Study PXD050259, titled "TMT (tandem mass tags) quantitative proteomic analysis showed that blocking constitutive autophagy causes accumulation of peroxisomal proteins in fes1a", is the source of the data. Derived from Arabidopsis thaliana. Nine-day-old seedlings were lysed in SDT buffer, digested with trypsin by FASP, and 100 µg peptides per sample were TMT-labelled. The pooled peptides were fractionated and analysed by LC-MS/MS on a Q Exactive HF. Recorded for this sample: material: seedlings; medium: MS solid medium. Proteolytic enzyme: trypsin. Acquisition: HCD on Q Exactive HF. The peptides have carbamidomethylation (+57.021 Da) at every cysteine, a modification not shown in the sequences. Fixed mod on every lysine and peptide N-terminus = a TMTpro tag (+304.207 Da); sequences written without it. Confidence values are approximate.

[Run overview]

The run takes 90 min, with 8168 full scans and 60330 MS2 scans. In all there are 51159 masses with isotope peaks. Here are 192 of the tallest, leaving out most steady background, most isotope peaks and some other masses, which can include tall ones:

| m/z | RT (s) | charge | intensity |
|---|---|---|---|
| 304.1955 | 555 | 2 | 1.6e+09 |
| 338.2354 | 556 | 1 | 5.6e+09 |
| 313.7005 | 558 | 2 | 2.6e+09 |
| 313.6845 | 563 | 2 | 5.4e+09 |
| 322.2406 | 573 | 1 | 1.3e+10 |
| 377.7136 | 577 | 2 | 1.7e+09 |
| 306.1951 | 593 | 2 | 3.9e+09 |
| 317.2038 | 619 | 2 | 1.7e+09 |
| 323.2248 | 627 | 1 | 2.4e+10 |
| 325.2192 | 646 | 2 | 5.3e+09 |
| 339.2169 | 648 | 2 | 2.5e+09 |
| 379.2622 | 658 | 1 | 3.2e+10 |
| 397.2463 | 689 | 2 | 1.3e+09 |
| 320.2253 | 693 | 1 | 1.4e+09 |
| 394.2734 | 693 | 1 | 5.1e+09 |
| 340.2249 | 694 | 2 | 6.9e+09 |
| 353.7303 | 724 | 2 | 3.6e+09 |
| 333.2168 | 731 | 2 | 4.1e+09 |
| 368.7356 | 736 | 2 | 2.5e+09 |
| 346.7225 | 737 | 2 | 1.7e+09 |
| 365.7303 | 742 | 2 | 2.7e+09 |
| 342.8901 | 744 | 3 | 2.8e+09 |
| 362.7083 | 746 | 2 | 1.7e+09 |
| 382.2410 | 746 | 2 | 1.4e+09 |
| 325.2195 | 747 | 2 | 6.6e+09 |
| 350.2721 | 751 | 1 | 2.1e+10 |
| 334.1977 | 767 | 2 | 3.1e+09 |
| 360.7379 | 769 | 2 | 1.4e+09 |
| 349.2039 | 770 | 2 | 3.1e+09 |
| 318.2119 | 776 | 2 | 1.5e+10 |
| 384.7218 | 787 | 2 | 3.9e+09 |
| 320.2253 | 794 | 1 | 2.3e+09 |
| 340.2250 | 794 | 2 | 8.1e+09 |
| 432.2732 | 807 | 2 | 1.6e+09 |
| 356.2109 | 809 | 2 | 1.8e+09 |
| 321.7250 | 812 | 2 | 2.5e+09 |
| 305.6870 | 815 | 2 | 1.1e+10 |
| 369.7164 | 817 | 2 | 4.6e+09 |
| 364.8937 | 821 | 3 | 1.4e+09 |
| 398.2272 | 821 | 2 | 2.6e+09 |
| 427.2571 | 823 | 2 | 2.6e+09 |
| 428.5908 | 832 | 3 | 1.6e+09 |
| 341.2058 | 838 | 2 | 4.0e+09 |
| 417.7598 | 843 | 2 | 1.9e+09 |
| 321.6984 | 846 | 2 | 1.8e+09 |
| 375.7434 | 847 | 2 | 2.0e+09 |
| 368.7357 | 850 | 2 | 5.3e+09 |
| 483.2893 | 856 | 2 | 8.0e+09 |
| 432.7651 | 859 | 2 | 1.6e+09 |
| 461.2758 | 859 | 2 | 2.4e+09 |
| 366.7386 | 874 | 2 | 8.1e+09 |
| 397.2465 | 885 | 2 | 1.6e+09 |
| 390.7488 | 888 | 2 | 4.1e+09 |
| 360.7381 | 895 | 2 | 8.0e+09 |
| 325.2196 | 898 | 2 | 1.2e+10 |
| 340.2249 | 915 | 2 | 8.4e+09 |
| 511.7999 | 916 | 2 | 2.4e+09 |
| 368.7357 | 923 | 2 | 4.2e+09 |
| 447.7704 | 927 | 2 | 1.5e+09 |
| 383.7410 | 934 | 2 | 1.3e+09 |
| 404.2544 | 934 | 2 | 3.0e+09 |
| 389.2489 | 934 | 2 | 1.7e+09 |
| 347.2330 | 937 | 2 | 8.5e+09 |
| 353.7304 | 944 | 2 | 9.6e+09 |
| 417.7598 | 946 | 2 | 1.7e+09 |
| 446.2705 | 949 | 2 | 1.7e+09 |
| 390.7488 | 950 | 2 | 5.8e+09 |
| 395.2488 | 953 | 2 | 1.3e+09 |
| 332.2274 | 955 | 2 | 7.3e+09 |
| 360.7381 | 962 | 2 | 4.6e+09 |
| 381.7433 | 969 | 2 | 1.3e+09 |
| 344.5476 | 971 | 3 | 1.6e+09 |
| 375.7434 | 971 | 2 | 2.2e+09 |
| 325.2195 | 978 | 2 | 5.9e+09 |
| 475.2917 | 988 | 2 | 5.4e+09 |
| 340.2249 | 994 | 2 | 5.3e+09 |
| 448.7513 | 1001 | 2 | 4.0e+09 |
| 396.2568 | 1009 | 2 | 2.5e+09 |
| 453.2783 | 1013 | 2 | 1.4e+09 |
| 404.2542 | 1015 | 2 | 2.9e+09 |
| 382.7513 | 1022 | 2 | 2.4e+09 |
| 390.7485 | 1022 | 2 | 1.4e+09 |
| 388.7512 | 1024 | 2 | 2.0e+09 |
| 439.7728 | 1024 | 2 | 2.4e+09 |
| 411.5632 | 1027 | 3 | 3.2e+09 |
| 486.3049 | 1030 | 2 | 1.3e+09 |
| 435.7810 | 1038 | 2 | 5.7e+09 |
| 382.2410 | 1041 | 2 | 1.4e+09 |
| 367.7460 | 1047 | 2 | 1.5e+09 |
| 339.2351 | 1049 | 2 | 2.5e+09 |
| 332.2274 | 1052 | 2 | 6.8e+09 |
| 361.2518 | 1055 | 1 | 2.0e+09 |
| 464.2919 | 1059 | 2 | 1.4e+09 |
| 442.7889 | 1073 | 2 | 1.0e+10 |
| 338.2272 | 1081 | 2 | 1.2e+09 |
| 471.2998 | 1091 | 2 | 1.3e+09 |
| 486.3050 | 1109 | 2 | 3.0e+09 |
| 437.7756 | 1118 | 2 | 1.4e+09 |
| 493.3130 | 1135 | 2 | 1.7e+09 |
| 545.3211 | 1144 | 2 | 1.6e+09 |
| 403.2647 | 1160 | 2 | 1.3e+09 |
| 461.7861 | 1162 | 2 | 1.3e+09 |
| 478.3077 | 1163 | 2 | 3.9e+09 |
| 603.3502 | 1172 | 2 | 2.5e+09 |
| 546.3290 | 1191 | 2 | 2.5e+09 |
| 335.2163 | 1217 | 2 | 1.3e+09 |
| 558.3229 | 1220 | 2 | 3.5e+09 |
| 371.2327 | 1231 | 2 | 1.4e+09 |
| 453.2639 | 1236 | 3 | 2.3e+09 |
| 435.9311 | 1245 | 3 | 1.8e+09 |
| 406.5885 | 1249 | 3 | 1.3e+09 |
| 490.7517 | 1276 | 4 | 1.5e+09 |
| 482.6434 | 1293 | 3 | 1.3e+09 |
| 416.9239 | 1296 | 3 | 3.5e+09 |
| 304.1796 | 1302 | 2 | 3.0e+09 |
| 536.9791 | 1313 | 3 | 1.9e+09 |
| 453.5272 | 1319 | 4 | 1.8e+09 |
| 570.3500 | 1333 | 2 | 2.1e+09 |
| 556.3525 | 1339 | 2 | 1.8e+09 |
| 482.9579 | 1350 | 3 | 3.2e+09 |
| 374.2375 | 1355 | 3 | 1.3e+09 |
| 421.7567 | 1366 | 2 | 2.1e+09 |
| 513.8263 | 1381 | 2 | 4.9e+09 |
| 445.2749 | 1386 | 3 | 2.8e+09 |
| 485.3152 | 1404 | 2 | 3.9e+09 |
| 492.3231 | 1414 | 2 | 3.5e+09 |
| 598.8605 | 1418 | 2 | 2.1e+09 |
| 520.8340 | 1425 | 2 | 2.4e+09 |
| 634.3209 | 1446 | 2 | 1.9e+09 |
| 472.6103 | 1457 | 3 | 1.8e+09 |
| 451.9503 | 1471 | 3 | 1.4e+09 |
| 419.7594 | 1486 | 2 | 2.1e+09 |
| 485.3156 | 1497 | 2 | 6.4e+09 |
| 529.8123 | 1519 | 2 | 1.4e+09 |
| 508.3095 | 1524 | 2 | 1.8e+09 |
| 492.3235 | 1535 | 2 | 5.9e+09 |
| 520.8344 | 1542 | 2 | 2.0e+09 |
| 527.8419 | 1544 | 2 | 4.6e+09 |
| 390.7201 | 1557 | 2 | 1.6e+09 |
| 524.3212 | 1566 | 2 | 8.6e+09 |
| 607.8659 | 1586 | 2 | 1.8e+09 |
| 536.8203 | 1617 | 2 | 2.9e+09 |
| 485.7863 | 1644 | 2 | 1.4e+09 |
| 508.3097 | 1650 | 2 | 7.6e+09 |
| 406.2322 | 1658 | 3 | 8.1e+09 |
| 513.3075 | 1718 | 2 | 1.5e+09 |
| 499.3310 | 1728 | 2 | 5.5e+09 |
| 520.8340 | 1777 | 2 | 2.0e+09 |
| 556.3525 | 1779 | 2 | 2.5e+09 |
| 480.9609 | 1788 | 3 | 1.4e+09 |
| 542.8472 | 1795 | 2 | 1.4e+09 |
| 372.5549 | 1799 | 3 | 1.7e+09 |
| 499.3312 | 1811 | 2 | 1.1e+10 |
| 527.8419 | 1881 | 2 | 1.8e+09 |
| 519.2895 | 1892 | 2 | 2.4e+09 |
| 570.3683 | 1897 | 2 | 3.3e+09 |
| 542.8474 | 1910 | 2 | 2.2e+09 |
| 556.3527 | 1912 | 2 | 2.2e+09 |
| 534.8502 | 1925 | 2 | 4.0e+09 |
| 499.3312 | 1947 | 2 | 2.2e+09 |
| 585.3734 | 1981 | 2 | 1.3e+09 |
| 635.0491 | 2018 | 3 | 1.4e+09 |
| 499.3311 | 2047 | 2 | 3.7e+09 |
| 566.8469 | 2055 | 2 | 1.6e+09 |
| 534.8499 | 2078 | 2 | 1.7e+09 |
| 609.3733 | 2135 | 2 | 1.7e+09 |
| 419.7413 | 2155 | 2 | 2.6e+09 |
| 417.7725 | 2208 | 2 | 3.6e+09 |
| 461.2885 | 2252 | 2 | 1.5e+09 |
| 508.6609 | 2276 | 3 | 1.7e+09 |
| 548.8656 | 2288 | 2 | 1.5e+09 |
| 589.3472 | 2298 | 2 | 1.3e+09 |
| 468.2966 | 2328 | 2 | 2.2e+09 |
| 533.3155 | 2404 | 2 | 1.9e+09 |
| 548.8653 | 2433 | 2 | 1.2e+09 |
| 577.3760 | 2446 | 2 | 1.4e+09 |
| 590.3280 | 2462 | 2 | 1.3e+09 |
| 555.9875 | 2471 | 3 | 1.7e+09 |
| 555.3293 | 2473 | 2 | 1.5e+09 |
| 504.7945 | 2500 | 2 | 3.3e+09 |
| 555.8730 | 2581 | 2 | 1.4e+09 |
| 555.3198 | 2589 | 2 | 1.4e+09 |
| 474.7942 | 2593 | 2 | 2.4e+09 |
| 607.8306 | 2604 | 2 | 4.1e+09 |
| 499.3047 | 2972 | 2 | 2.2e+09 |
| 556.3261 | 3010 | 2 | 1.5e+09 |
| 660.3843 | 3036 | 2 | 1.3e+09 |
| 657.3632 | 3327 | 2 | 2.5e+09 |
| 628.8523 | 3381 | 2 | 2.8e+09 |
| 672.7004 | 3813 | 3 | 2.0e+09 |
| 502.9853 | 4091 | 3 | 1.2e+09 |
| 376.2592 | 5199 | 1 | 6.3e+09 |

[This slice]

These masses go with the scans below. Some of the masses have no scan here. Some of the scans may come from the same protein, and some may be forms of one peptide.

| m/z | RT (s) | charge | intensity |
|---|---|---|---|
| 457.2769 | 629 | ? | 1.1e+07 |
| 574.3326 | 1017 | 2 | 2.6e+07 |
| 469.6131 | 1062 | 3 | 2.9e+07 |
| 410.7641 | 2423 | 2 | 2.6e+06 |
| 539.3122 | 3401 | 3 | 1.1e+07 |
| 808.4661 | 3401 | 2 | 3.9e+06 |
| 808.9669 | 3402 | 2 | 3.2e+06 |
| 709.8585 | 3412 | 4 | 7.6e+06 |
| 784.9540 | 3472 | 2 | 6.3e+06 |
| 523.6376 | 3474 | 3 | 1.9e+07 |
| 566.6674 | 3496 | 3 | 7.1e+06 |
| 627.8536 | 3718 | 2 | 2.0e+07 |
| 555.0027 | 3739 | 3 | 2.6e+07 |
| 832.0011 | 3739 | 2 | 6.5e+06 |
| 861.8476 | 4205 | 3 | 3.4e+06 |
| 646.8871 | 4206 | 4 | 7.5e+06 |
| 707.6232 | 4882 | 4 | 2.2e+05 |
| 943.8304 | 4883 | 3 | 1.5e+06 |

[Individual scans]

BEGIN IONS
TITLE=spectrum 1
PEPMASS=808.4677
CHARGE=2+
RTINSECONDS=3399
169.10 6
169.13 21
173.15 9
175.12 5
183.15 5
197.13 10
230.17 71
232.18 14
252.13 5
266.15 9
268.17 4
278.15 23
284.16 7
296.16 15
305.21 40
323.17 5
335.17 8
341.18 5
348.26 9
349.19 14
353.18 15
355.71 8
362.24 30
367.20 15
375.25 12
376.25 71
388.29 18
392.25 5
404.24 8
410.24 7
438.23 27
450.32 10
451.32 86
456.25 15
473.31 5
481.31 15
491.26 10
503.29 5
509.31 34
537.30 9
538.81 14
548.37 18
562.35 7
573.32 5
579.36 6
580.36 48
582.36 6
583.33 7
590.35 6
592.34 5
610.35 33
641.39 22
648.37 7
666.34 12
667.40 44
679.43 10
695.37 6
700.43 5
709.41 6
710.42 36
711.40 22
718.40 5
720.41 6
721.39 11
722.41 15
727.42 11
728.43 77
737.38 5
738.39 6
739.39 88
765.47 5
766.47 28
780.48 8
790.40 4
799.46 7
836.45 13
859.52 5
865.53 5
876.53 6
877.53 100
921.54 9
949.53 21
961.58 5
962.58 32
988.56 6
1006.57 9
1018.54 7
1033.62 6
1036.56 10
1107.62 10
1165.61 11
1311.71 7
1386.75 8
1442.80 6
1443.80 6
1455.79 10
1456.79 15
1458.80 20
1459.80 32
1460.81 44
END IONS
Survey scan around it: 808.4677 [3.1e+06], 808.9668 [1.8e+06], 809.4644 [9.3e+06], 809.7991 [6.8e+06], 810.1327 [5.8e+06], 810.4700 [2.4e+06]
Peptide: GFTEPLSEK [high]
Peak identities: 451.32 y1, 580.36 y2, 667.40 y3, 780.48 y4, 877.53 y5, 1006.57 y6, 1107.62 y7, 362.24 b1, 509.31 b2, 610.35 b3, 739.39 b4, 836.45 b5, 949.53 b6, 1036.56 b7, 1165.61 b8, 562.35 y2-H2O, 859.52 y5-H2O, 988.56 y6-H2O, 592.34 b3-H2O, 1018.54 b7-H2O, 481.31 a2, 582.36 a3, 711.40 a4, 921.54 a6, 799.46 prec-H2O++, 305.21 whole tag
Probably mixed in: APPASPPTAAVEAPVSVEK, charge 3, m/z 809.47; its peaks: 473.31 b2, 641.39 b4, 679.43 y3, 728.43 b5, 766.47 y4, 865.53 y5, 962.58 y6, 1033.62 y7

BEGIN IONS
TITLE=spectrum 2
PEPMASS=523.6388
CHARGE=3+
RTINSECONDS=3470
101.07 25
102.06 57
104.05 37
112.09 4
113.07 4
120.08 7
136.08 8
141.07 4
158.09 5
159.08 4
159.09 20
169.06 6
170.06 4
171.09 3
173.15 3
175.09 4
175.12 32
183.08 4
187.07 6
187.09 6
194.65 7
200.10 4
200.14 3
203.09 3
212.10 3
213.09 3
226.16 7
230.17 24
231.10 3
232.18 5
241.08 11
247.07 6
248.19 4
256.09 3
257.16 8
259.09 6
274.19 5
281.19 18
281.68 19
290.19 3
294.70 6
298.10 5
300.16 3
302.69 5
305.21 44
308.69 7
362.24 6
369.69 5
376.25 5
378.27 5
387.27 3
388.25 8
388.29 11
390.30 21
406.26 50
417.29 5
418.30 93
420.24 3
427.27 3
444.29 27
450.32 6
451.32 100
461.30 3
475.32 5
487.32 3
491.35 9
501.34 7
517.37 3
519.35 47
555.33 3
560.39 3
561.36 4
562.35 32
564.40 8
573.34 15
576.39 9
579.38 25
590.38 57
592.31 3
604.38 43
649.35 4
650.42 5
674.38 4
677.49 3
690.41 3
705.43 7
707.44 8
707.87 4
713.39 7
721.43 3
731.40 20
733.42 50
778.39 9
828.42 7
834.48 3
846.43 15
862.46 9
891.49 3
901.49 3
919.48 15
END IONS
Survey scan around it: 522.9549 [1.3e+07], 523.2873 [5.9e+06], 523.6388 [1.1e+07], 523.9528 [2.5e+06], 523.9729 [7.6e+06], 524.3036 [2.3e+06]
Peptide: LWEEGAQK [high]
Peak identities: 451.32 y1, 226.16 y1++, 579.38 y2, 290.19 y2++, 650.42 y3, 707.44 y4, 418.30 b1, 604.38 b2, 733.42 b3, 862.46 b4, 919.48 b5, 562.35 y2-NH3, 281.68 y2-NH3++, 690.41 y4-NH3, 390.30 a1, 576.39 a2, 705.43 a3, 891.49 a5, 101.07 Imm-Q, 102.06 Imm-E, 159.09 Imm-W, 305.21 whole tag

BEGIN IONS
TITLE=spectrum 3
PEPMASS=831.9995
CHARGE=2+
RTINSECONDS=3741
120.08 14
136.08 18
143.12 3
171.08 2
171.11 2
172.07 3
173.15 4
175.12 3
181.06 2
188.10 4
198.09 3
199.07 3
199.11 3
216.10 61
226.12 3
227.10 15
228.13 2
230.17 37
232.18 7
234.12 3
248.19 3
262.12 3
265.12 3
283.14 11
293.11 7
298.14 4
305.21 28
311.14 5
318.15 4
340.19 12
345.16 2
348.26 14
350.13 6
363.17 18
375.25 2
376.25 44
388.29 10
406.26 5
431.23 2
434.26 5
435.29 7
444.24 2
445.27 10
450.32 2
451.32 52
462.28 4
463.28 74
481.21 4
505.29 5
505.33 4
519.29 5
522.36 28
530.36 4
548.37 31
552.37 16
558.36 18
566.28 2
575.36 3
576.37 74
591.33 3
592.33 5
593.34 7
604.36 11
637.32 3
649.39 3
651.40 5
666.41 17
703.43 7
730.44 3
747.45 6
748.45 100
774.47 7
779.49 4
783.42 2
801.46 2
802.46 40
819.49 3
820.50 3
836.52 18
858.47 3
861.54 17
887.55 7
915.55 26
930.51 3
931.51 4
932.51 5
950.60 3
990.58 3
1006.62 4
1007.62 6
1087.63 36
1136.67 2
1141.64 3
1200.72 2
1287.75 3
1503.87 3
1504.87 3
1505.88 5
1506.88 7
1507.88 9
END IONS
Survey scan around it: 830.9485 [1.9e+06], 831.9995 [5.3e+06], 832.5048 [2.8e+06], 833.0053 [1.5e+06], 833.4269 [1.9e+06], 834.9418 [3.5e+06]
Peptide: ASLPELPEAK [high]
Peak identities: 451.32 y1, 522.36 y2, 651.40 y3, 748.45 y4, 861.54 y5, 990.58 y6, 1087.63 y7, 1200.72 y8, 1287.75 y9, 376.25 b1, 463.28 b2, 576.37 b3, 802.46 b5, 915.55 b6, 1141.64 b8, 505.33 y2-NH3, 730.44 y4-H2O, 445.27 b2-H2O, 558.36 b3-H2O, 348.26 a1, 435.29 a2, 548.37 a3, 774.47 a5, 887.55 a6, 199.11 int. PE-CO, 227.10 int. PE, 298.14 int. PEA, 340.19 int. LPE, 637.32 int. PELPEA, 305.21 whole tag

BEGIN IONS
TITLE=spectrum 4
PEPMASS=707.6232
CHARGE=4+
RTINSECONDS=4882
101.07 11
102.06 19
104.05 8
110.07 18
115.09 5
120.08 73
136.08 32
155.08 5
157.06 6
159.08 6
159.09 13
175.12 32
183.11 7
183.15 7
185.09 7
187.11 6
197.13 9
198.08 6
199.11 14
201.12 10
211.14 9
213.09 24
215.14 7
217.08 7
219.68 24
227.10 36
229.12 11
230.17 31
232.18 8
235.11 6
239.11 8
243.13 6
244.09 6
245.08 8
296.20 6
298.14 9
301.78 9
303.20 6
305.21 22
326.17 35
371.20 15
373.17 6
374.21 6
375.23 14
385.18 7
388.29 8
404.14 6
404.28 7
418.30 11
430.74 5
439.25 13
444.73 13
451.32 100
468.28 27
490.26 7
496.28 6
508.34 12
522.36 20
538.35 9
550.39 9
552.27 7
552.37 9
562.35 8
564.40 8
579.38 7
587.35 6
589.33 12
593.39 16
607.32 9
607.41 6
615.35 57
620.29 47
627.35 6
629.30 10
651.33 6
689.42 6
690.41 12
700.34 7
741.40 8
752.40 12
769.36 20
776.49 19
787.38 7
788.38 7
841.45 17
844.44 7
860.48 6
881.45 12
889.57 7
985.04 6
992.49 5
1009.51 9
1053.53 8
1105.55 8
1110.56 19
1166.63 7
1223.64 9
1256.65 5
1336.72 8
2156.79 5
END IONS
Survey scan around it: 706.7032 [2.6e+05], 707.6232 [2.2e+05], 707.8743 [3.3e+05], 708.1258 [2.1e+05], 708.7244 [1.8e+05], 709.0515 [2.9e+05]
Peptide: YFPEPDLPEVILTQEYVDSIR [high]
Peak identities: 175.12 y1, 375.23 y3, 490.26 y4, 589.33 y5, 752.40 y6, 881.45 y7, 1009.51 y8, 1110.56 y9, 1223.64 y10, 1336.72 y11, 468.28 b1, 615.35 b2, 841.45 b4, 1053.53 b6, 587.35 a2, 326.17 int. PDL, 552.27 int. PEPDL, 101.07 Imm-Q, 102.06 Imm-E, 120.08 Imm-F, 136.08 Imm-Y, 305.21 whole tag

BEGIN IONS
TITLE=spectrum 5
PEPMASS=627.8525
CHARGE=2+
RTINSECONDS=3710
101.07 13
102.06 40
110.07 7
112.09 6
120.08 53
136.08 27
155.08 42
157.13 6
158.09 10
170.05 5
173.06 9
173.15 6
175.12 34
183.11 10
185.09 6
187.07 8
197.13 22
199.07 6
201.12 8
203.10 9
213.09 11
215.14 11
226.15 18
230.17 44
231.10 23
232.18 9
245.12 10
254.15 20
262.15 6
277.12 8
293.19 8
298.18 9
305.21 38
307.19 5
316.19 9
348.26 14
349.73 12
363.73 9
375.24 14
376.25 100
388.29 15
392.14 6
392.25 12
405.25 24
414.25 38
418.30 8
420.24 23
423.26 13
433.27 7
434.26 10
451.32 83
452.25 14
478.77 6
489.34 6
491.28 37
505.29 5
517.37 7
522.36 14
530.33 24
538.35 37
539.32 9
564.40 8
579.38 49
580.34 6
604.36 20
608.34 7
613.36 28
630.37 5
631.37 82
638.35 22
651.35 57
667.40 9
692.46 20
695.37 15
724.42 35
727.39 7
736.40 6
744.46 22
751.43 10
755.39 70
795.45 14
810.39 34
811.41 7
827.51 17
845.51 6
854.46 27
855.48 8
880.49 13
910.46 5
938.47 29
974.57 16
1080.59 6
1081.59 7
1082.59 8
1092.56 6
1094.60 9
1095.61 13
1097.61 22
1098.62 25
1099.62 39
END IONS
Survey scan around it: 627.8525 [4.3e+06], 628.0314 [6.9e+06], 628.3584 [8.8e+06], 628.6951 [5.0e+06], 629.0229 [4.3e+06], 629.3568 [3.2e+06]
Peptide: AIDFEISR [high]
Peak identities: 175.12 y1, 262.15 y2, 375.24 y3, 651.35 y5, 376.25 b1, 489.34 b2, 604.36 b3, 751.43 b4, 1080.59 b7, 158.09 y1-NH3, 245.12 y2-NH3, 348.26 a1, 102.06 Imm-E, 112.09 Imm-R-NH3, 120.08 Imm-F, 305.21 whole tag, 1081.59 b7 isotope, 1082.59 b7 2nd isotope
Probably mixed in: DAFGDQPGVLGAK, charge 3, m/z 628.36; its peaks: 451.32 y1, 491.28 b2, 522.36 y2, 579.38 y3, 638.35 b3, 692.46 y4, 695.37 b4, 810.39 b5

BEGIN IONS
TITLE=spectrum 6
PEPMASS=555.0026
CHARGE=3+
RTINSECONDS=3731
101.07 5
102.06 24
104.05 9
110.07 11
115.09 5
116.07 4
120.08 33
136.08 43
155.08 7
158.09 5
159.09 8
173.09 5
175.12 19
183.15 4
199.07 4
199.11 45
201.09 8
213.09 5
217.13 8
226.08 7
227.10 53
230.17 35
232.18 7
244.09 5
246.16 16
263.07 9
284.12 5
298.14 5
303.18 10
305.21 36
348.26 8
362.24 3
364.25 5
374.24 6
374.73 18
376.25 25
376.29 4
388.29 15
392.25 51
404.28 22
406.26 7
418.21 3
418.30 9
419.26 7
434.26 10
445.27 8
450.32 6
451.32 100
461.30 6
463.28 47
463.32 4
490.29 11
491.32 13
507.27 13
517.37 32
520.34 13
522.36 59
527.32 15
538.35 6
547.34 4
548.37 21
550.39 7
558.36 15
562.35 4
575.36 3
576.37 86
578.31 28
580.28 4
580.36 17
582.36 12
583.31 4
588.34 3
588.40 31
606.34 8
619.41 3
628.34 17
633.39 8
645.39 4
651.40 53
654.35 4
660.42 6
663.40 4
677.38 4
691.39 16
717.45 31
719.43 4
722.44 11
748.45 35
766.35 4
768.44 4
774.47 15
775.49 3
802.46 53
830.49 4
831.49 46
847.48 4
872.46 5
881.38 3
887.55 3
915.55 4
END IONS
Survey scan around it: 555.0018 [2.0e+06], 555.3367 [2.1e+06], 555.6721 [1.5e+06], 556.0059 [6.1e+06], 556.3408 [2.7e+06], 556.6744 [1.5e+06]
Same neutral mass as scan 3, at another charge and at about the same time. The peaks in common include that scan's b2, b3, b5, b6, y1, y2, y3 and y4.
Peptide: ASLPELPEAK [high]
Peak identities: 451.32 y1, 522.36 y2, 651.40 y3, 748.45 y4, 374.73 y4++, 376.25 b1, 463.28 b2, 576.37 b3, 802.46 b5, 915.55 b6, 633.39 y3-H2O, 445.27 b2-H2O, 558.36 b3-H2O, 348.26 a1, 548.37 a3, 774.47 a5, 887.55 a6, 298.14 int. PEA, 102.06 Imm-E, 305.21 whole tag

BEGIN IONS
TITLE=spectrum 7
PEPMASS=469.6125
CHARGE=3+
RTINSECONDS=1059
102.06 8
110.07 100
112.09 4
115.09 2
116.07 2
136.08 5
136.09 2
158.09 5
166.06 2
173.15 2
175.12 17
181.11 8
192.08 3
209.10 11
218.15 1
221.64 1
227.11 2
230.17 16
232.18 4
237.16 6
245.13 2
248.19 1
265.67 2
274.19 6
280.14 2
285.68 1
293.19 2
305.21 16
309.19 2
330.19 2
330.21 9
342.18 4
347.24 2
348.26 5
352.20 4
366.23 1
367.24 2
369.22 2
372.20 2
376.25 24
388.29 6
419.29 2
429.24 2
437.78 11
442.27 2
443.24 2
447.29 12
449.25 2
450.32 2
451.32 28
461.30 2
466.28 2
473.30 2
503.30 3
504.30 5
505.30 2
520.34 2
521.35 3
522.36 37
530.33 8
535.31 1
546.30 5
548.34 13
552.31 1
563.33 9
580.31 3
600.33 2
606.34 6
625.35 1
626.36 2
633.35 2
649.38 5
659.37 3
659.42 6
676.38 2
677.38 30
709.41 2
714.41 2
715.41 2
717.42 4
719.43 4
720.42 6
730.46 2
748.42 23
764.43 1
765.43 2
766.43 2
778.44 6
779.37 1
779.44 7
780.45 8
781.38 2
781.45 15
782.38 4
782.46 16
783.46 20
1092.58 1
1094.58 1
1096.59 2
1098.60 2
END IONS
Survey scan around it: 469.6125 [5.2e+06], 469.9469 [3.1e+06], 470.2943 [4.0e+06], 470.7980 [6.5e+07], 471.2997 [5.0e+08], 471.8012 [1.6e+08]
Peptide: AATEAHAK [high]
Peak identities: 451.32 y1, 522.36 y2, 659.42 y3, 330.21 y3++, 376.25 b1, 447.29 b2, 548.34 b3, 677.38 b4, 748.42 b5, 443.24 b6++, 530.33 b3-H2O, 659.37 b4-H2O, 348.26 a1, 419.29 a2, 520.34 a3, 649.38 a4, 720.42 a5, 181.11 int. AH-CO, 209.10 int. AH, 280.14 int. AHA, 102.06 Imm-E, 110.07 Imm-H, 305.21 whole tag

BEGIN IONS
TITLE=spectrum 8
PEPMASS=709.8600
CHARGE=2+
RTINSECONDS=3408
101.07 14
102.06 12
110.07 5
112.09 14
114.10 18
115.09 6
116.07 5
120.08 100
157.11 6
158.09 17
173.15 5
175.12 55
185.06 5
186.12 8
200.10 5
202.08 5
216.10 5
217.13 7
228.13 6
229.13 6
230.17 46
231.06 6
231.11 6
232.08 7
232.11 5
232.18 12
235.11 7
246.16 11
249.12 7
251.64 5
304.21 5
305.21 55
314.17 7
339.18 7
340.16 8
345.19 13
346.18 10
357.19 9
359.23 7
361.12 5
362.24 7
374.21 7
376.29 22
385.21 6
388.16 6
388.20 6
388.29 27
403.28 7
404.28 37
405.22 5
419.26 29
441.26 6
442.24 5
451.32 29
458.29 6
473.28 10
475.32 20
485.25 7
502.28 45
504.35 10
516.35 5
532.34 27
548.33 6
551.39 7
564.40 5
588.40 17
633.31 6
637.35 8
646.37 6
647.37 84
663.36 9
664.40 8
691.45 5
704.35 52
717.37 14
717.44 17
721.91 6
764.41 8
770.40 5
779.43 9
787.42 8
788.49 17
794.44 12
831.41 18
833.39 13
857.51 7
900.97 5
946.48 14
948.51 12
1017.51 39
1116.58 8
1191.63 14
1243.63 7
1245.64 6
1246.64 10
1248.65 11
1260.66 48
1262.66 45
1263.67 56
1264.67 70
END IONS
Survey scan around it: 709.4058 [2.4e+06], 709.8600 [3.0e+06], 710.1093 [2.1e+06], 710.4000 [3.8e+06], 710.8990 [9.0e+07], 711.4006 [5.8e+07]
Peptide: unidentified

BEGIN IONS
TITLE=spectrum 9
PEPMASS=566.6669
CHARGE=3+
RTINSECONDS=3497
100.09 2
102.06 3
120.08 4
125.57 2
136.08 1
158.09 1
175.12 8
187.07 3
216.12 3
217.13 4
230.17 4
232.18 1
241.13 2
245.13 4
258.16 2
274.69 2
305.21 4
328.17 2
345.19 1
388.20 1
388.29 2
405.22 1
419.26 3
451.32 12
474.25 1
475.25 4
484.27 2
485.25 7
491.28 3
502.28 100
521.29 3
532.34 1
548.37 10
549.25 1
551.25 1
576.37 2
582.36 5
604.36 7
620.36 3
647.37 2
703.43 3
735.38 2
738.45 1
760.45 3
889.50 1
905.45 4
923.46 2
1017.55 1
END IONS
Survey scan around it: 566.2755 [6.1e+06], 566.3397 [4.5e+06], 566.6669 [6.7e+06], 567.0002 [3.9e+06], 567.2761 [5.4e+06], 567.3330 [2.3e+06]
Peptide: EGIVGEAGVMK [fairly high]
Peak identities: 451.32 y1, 582.36 y2, 738.45 y4, 491.28 b2, 604.36 b3, 703.43 b4, 760.45 b5, 889.50 b6, 1017.55 b8, 576.37 a3, 102.06 Imm-E, 305.21 whole tag

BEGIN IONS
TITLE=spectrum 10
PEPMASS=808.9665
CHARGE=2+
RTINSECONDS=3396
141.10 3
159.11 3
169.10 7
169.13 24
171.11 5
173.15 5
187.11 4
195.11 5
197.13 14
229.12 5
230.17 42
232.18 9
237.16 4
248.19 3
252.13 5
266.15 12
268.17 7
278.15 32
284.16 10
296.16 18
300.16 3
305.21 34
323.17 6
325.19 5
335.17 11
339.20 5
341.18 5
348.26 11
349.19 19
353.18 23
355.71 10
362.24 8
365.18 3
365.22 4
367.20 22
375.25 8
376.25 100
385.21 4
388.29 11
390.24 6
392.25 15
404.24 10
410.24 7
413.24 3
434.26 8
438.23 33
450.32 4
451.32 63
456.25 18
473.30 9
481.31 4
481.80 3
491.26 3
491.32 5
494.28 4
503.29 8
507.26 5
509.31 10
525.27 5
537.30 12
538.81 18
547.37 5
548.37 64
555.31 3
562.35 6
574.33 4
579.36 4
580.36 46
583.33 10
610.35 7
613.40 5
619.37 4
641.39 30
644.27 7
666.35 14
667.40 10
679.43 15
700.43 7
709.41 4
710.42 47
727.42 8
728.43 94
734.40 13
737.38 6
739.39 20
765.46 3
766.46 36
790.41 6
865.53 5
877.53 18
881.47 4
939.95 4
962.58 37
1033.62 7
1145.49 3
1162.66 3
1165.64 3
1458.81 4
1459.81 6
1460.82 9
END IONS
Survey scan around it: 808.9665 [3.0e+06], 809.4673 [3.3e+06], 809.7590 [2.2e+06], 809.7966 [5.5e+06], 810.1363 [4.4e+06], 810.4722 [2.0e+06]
Peptide: GFTEPLSEK with an M+1 precursor [fairly high]
Peak identities: 451.32 y1, 580.36 y2, 667.40 y3, 877.53 y5, 362.24 b1, 509.31 b2, 610.35 b3, 739.39 b4, 562.35 y2-H2O, 481.31 a2, 305.21 whole tag

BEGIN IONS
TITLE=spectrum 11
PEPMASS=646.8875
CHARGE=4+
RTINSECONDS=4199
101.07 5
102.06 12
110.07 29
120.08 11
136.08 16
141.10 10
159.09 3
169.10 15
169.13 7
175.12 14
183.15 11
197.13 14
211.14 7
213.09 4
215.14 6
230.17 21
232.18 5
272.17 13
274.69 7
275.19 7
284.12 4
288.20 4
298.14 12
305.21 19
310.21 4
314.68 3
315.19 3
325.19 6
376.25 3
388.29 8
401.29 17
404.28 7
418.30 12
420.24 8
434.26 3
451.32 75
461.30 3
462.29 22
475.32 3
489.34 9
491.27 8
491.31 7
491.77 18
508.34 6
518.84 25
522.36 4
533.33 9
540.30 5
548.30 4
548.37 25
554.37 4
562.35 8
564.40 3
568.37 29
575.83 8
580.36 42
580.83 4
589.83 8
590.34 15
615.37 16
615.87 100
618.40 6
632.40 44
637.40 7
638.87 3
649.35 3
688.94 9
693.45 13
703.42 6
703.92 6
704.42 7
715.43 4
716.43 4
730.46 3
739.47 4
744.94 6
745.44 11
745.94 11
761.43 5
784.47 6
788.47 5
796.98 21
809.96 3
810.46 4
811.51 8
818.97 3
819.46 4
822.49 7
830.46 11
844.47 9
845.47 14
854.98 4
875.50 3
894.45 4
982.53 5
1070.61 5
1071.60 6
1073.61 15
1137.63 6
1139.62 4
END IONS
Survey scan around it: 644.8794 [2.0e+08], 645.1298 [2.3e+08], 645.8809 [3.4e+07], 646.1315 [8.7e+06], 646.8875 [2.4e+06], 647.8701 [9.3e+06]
Peptide: AKDLVQITDPAEIEK with an M+2 precursor [high]
Peak identities: 451.32 y1, 580.36 y2, 693.45 y3, 822.49 y4, 376.25 b1, 462.29 b3++, 518.84 b4++, 568.37 b5++, 632.40 b6++, 688.94 b7++, 739.47 b8++, 796.98 b9++, 562.35 y2-H2O, 730.46 b8-H2O++, 788.47 b9-NH3++, 284.12 int. DPA, 298.14 int. PAE, 101.07 Imm-Q, 102.06 Imm-E, 305.21 whole tag

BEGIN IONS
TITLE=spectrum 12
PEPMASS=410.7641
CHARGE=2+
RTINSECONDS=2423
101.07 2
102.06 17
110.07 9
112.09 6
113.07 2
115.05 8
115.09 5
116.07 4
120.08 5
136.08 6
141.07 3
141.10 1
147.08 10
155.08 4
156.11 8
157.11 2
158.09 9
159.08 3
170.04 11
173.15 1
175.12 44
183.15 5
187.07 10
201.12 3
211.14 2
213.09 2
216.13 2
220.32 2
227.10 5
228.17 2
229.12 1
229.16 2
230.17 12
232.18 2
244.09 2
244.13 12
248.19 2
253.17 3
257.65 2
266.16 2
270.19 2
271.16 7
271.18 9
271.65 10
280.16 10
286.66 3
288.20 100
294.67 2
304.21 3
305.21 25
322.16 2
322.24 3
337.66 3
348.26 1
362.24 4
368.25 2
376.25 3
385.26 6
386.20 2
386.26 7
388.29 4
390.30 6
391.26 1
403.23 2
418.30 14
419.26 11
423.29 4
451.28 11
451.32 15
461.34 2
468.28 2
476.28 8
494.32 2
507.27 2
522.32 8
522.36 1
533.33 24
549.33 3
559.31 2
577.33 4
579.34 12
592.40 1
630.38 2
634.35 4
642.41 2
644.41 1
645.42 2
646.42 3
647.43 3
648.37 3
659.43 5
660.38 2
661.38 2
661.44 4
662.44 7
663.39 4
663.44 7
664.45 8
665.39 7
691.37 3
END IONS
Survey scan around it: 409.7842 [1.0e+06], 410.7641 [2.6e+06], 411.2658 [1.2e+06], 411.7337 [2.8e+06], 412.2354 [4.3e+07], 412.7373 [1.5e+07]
Peptide: unknown

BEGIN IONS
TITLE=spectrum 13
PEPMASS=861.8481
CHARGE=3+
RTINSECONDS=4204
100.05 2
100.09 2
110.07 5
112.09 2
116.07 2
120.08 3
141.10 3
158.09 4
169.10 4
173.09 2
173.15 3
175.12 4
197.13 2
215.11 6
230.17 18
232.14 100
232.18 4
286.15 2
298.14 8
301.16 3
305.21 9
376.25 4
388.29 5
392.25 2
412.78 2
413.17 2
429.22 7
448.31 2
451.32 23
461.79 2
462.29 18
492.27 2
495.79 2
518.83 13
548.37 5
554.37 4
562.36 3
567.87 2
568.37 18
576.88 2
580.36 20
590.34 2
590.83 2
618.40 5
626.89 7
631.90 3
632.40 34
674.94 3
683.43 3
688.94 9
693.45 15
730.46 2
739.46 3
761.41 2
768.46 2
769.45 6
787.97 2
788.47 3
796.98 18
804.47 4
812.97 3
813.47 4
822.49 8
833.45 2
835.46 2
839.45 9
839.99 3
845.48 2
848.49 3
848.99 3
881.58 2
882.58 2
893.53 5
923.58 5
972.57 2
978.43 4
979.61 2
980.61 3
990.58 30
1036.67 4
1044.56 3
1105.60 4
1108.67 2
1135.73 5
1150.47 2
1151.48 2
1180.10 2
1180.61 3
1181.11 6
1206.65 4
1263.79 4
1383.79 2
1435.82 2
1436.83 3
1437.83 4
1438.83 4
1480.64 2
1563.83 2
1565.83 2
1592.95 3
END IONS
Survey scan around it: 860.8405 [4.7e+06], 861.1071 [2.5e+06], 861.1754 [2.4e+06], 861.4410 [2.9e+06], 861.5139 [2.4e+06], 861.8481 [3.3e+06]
Peptide: AKDLVQITDPAEIEK with an M+1 precursor [high]
Peak identities: 451.32 y1, 580.36 y2, 693.45 y3, 822.49 y4, 893.53 y5, 990.58 y6, 495.79 y6++, 1105.60 y7, 1206.65 y8, 376.25 b1, 923.58 b3, 462.29 b3++, 1036.67 b4, 518.83 b4++, 1135.73 b5, 568.37 b5++, 1263.79 b6, 632.40 b6++, 688.94 b7++, 739.46 b8++, 1592.95 b9, 796.98 b9++, 804.47 y4-H2O, 972.57 y6-H2O, 730.46 b8-H2O++, 787.97 b9-H2O++, 788.47 b9-NH3++, 141.10 int. PA-CO, 169.10 int. PA, 298.14 int. PAE, 413.17 int. DPAE, 305.21 whole tag

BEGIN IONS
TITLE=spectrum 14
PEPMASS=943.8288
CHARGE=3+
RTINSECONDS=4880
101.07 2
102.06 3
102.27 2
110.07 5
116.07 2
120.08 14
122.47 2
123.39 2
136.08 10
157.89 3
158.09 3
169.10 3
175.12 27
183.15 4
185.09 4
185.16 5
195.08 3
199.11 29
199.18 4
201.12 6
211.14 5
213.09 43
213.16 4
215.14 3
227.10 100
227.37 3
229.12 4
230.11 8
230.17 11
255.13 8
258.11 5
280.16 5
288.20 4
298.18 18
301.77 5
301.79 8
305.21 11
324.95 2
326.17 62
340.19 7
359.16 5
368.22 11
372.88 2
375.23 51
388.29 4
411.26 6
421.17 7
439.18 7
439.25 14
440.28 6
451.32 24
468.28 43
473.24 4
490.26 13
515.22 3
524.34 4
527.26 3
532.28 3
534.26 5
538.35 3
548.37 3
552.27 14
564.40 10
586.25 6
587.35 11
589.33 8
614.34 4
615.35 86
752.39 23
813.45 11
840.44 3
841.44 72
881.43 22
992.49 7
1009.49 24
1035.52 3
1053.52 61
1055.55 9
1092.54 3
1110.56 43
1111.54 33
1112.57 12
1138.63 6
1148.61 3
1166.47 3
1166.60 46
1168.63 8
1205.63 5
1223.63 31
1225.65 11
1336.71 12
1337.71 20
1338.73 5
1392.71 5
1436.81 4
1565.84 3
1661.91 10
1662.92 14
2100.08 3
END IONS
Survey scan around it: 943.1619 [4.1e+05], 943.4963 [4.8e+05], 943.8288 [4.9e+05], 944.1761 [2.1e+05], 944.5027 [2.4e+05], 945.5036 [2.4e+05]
Peptide: YFPEPDLPEVILTQEYVDSIR with an M+2 precursor [high]
Peak identities: 175.12 y1, 288.20 y2, 375.23 y3, 490.26 y4, 589.33 y5, 752.39 y6, 881.43 y7, 1009.49 y8, 1223.63 y10, 1336.71 y11, 468.28 b1, 615.35 b2, 841.44 b4, 1053.52 b6, 1166.60 b7, 158.09 y1-NH3, 473.24 y4-NH3, 1092.54 y9-H2O, 1035.52 b6-H2O, 440.28 a1, 587.35 a2, 813.45 a4, 183.15 int. LP-CO, 185.09 int. PD-CO, 185.16 int. VI-CO, 199.11 int. PE-CO, 201.12 int. SI, 211.14 int. LP, 213.09 int. PD, 213.16 int. VI, 215.14 int. LT, 227.10 int. PE, 229.12 int. DL, 230.11 int. TQ, 258.11 int. QE, 326.17 int. PDL, 340.19 int. LPE, 359.16 int. TQE, 421.17 int. QEY, 439.18 int. PEPD, 439.25 int. LPEV, 552.27 int. PEPDL, 101.07 Imm-Q, 102.06 Imm-E, 120.08 Imm-F, 136.08 Imm-Y, 305.21 whole tag, 1337.71 y11 isotope

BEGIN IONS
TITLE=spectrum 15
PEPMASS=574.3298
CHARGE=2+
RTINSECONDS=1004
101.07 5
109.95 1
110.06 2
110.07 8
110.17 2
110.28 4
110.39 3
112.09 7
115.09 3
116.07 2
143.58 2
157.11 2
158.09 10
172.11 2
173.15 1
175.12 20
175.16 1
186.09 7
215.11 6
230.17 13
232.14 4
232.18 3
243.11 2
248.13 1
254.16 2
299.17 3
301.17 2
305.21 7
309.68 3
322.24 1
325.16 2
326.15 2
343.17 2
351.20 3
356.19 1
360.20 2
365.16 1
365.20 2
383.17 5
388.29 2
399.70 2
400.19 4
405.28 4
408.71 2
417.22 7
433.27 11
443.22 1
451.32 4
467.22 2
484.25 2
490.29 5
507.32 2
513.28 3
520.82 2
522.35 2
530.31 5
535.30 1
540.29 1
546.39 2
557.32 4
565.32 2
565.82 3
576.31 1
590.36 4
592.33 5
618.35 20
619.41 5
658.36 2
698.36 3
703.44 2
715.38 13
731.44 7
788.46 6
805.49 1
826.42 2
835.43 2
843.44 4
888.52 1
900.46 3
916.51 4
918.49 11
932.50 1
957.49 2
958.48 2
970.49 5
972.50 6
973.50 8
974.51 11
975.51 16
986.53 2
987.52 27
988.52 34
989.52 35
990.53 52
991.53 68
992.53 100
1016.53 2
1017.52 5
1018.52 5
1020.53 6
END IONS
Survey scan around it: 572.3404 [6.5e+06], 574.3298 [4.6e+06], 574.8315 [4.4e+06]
Peptide: QGQLGQGR [high]
Peak identities: 175.12 y1, 232.14 y2, 360.20 y3, 417.22 y4, 530.31 y5, 658.36 y6, 715.38 y7, 433.27 b1, 490.29 b2, 618.35 b3, 731.44 b4, 788.46 b5, 157.11 y1-H2O, 158.09 y1-NH3, 215.11 y2-NH3, 343.17 y3-NH3, 400.19 y4-NH3, 513.28 y5-NH3, 698.36 y7-NH3, 405.28 a1, 590.36 a3, 565.32 prec-H2O++, 565.82 prec-NH3++, 243.11 int. GQG, 299.17 int. GQL, 356.19 int. GQLG, 101.07 Imm-Q, 112.09 Imm-R-NH3, 305.21 whole tag

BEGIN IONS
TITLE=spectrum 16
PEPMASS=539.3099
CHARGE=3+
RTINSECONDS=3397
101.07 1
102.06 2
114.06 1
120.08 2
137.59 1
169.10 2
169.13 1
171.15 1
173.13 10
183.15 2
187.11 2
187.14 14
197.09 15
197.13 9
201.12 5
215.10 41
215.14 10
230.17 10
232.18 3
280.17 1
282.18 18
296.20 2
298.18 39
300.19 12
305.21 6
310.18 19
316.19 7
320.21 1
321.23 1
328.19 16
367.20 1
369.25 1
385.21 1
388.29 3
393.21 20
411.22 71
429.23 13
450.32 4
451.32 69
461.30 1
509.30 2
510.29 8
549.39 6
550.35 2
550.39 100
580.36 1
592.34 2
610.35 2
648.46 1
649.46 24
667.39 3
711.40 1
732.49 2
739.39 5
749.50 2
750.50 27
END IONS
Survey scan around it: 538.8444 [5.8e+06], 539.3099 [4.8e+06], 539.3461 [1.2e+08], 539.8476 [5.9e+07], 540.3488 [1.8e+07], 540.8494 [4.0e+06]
Same neutral mass as scan 1, at another charge and at about the same time. The peaks in common include scan 1's b2, b3, b4, y1, y2 and y3.
Peptide: GFTEPLSEK [fairly high]
Peak identities: 451.32 y1, 580.36 y2, 667.39 y3, 509.30 b2, 610.35 b3, 739.39 b4, 592.34 b3-H2O, 711.40 a4, 102.06 Imm-E, 120.08 Imm-F, 305.21 whole tag

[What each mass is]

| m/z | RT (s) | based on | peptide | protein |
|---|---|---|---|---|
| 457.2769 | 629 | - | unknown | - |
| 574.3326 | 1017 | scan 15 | QGQLGQGR | TIM50 |
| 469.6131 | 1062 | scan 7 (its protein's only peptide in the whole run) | AATEAHAK | AUXI1 (or a close relative) (rests on one peptide) |
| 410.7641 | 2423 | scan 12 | unknown | - |
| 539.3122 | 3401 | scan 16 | GFTEPLSEK | TIM50 |
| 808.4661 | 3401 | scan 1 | GFTEPLSEK | TIM50 |
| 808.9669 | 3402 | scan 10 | GFTEPLSEK with an M+1 precursor | TIM50 |
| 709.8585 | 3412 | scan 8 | unknown | - |
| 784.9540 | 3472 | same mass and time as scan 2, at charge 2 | LWEEGAQK | GATB |
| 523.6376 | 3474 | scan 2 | LWEEGAQK | GATB |
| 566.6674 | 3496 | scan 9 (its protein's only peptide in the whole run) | EGIVGEAGVMK | T6D22.8 (Q9LN08) (rests on one peptide) |
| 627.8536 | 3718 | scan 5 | AIDFEISR | GATB |
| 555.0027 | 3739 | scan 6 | ASLPELPEAK | GATB |
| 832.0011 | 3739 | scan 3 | ASLPELPEAK | GATB |
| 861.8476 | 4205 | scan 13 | AKDLVQITDPAEIEK with an M+1 precursor | GATB |
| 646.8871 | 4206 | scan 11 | AKDLVQITDPAEIEK with an M+2 precursor | GATB |
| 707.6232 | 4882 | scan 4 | YFPEPDLPEVILTQEYVDSIR | GATB |
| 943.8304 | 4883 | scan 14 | YFPEPDLPEVILTQEYVDSIR with an M+2 precursor | GATB |

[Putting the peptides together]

- Scans 1, 10, 15 and 16: 2 peptides of Mitochondrial import inner membrane translocase subunit TIM50 (TIM50, Q8VYE2). These scans cover residues 170-178 and 365-372 of its 376 residues.
- Scans 2, 3, 4, 5, 6, 11, 13 and 14: 5 peptides of Glutamyl-tRNA(Gln) amidotransferase subunit B, chloroplastic/mitochondrial (GATB, Q9FV81). These scans cover residues 296-303, 322-329, 344-374 and 480-494 of its 550 residues.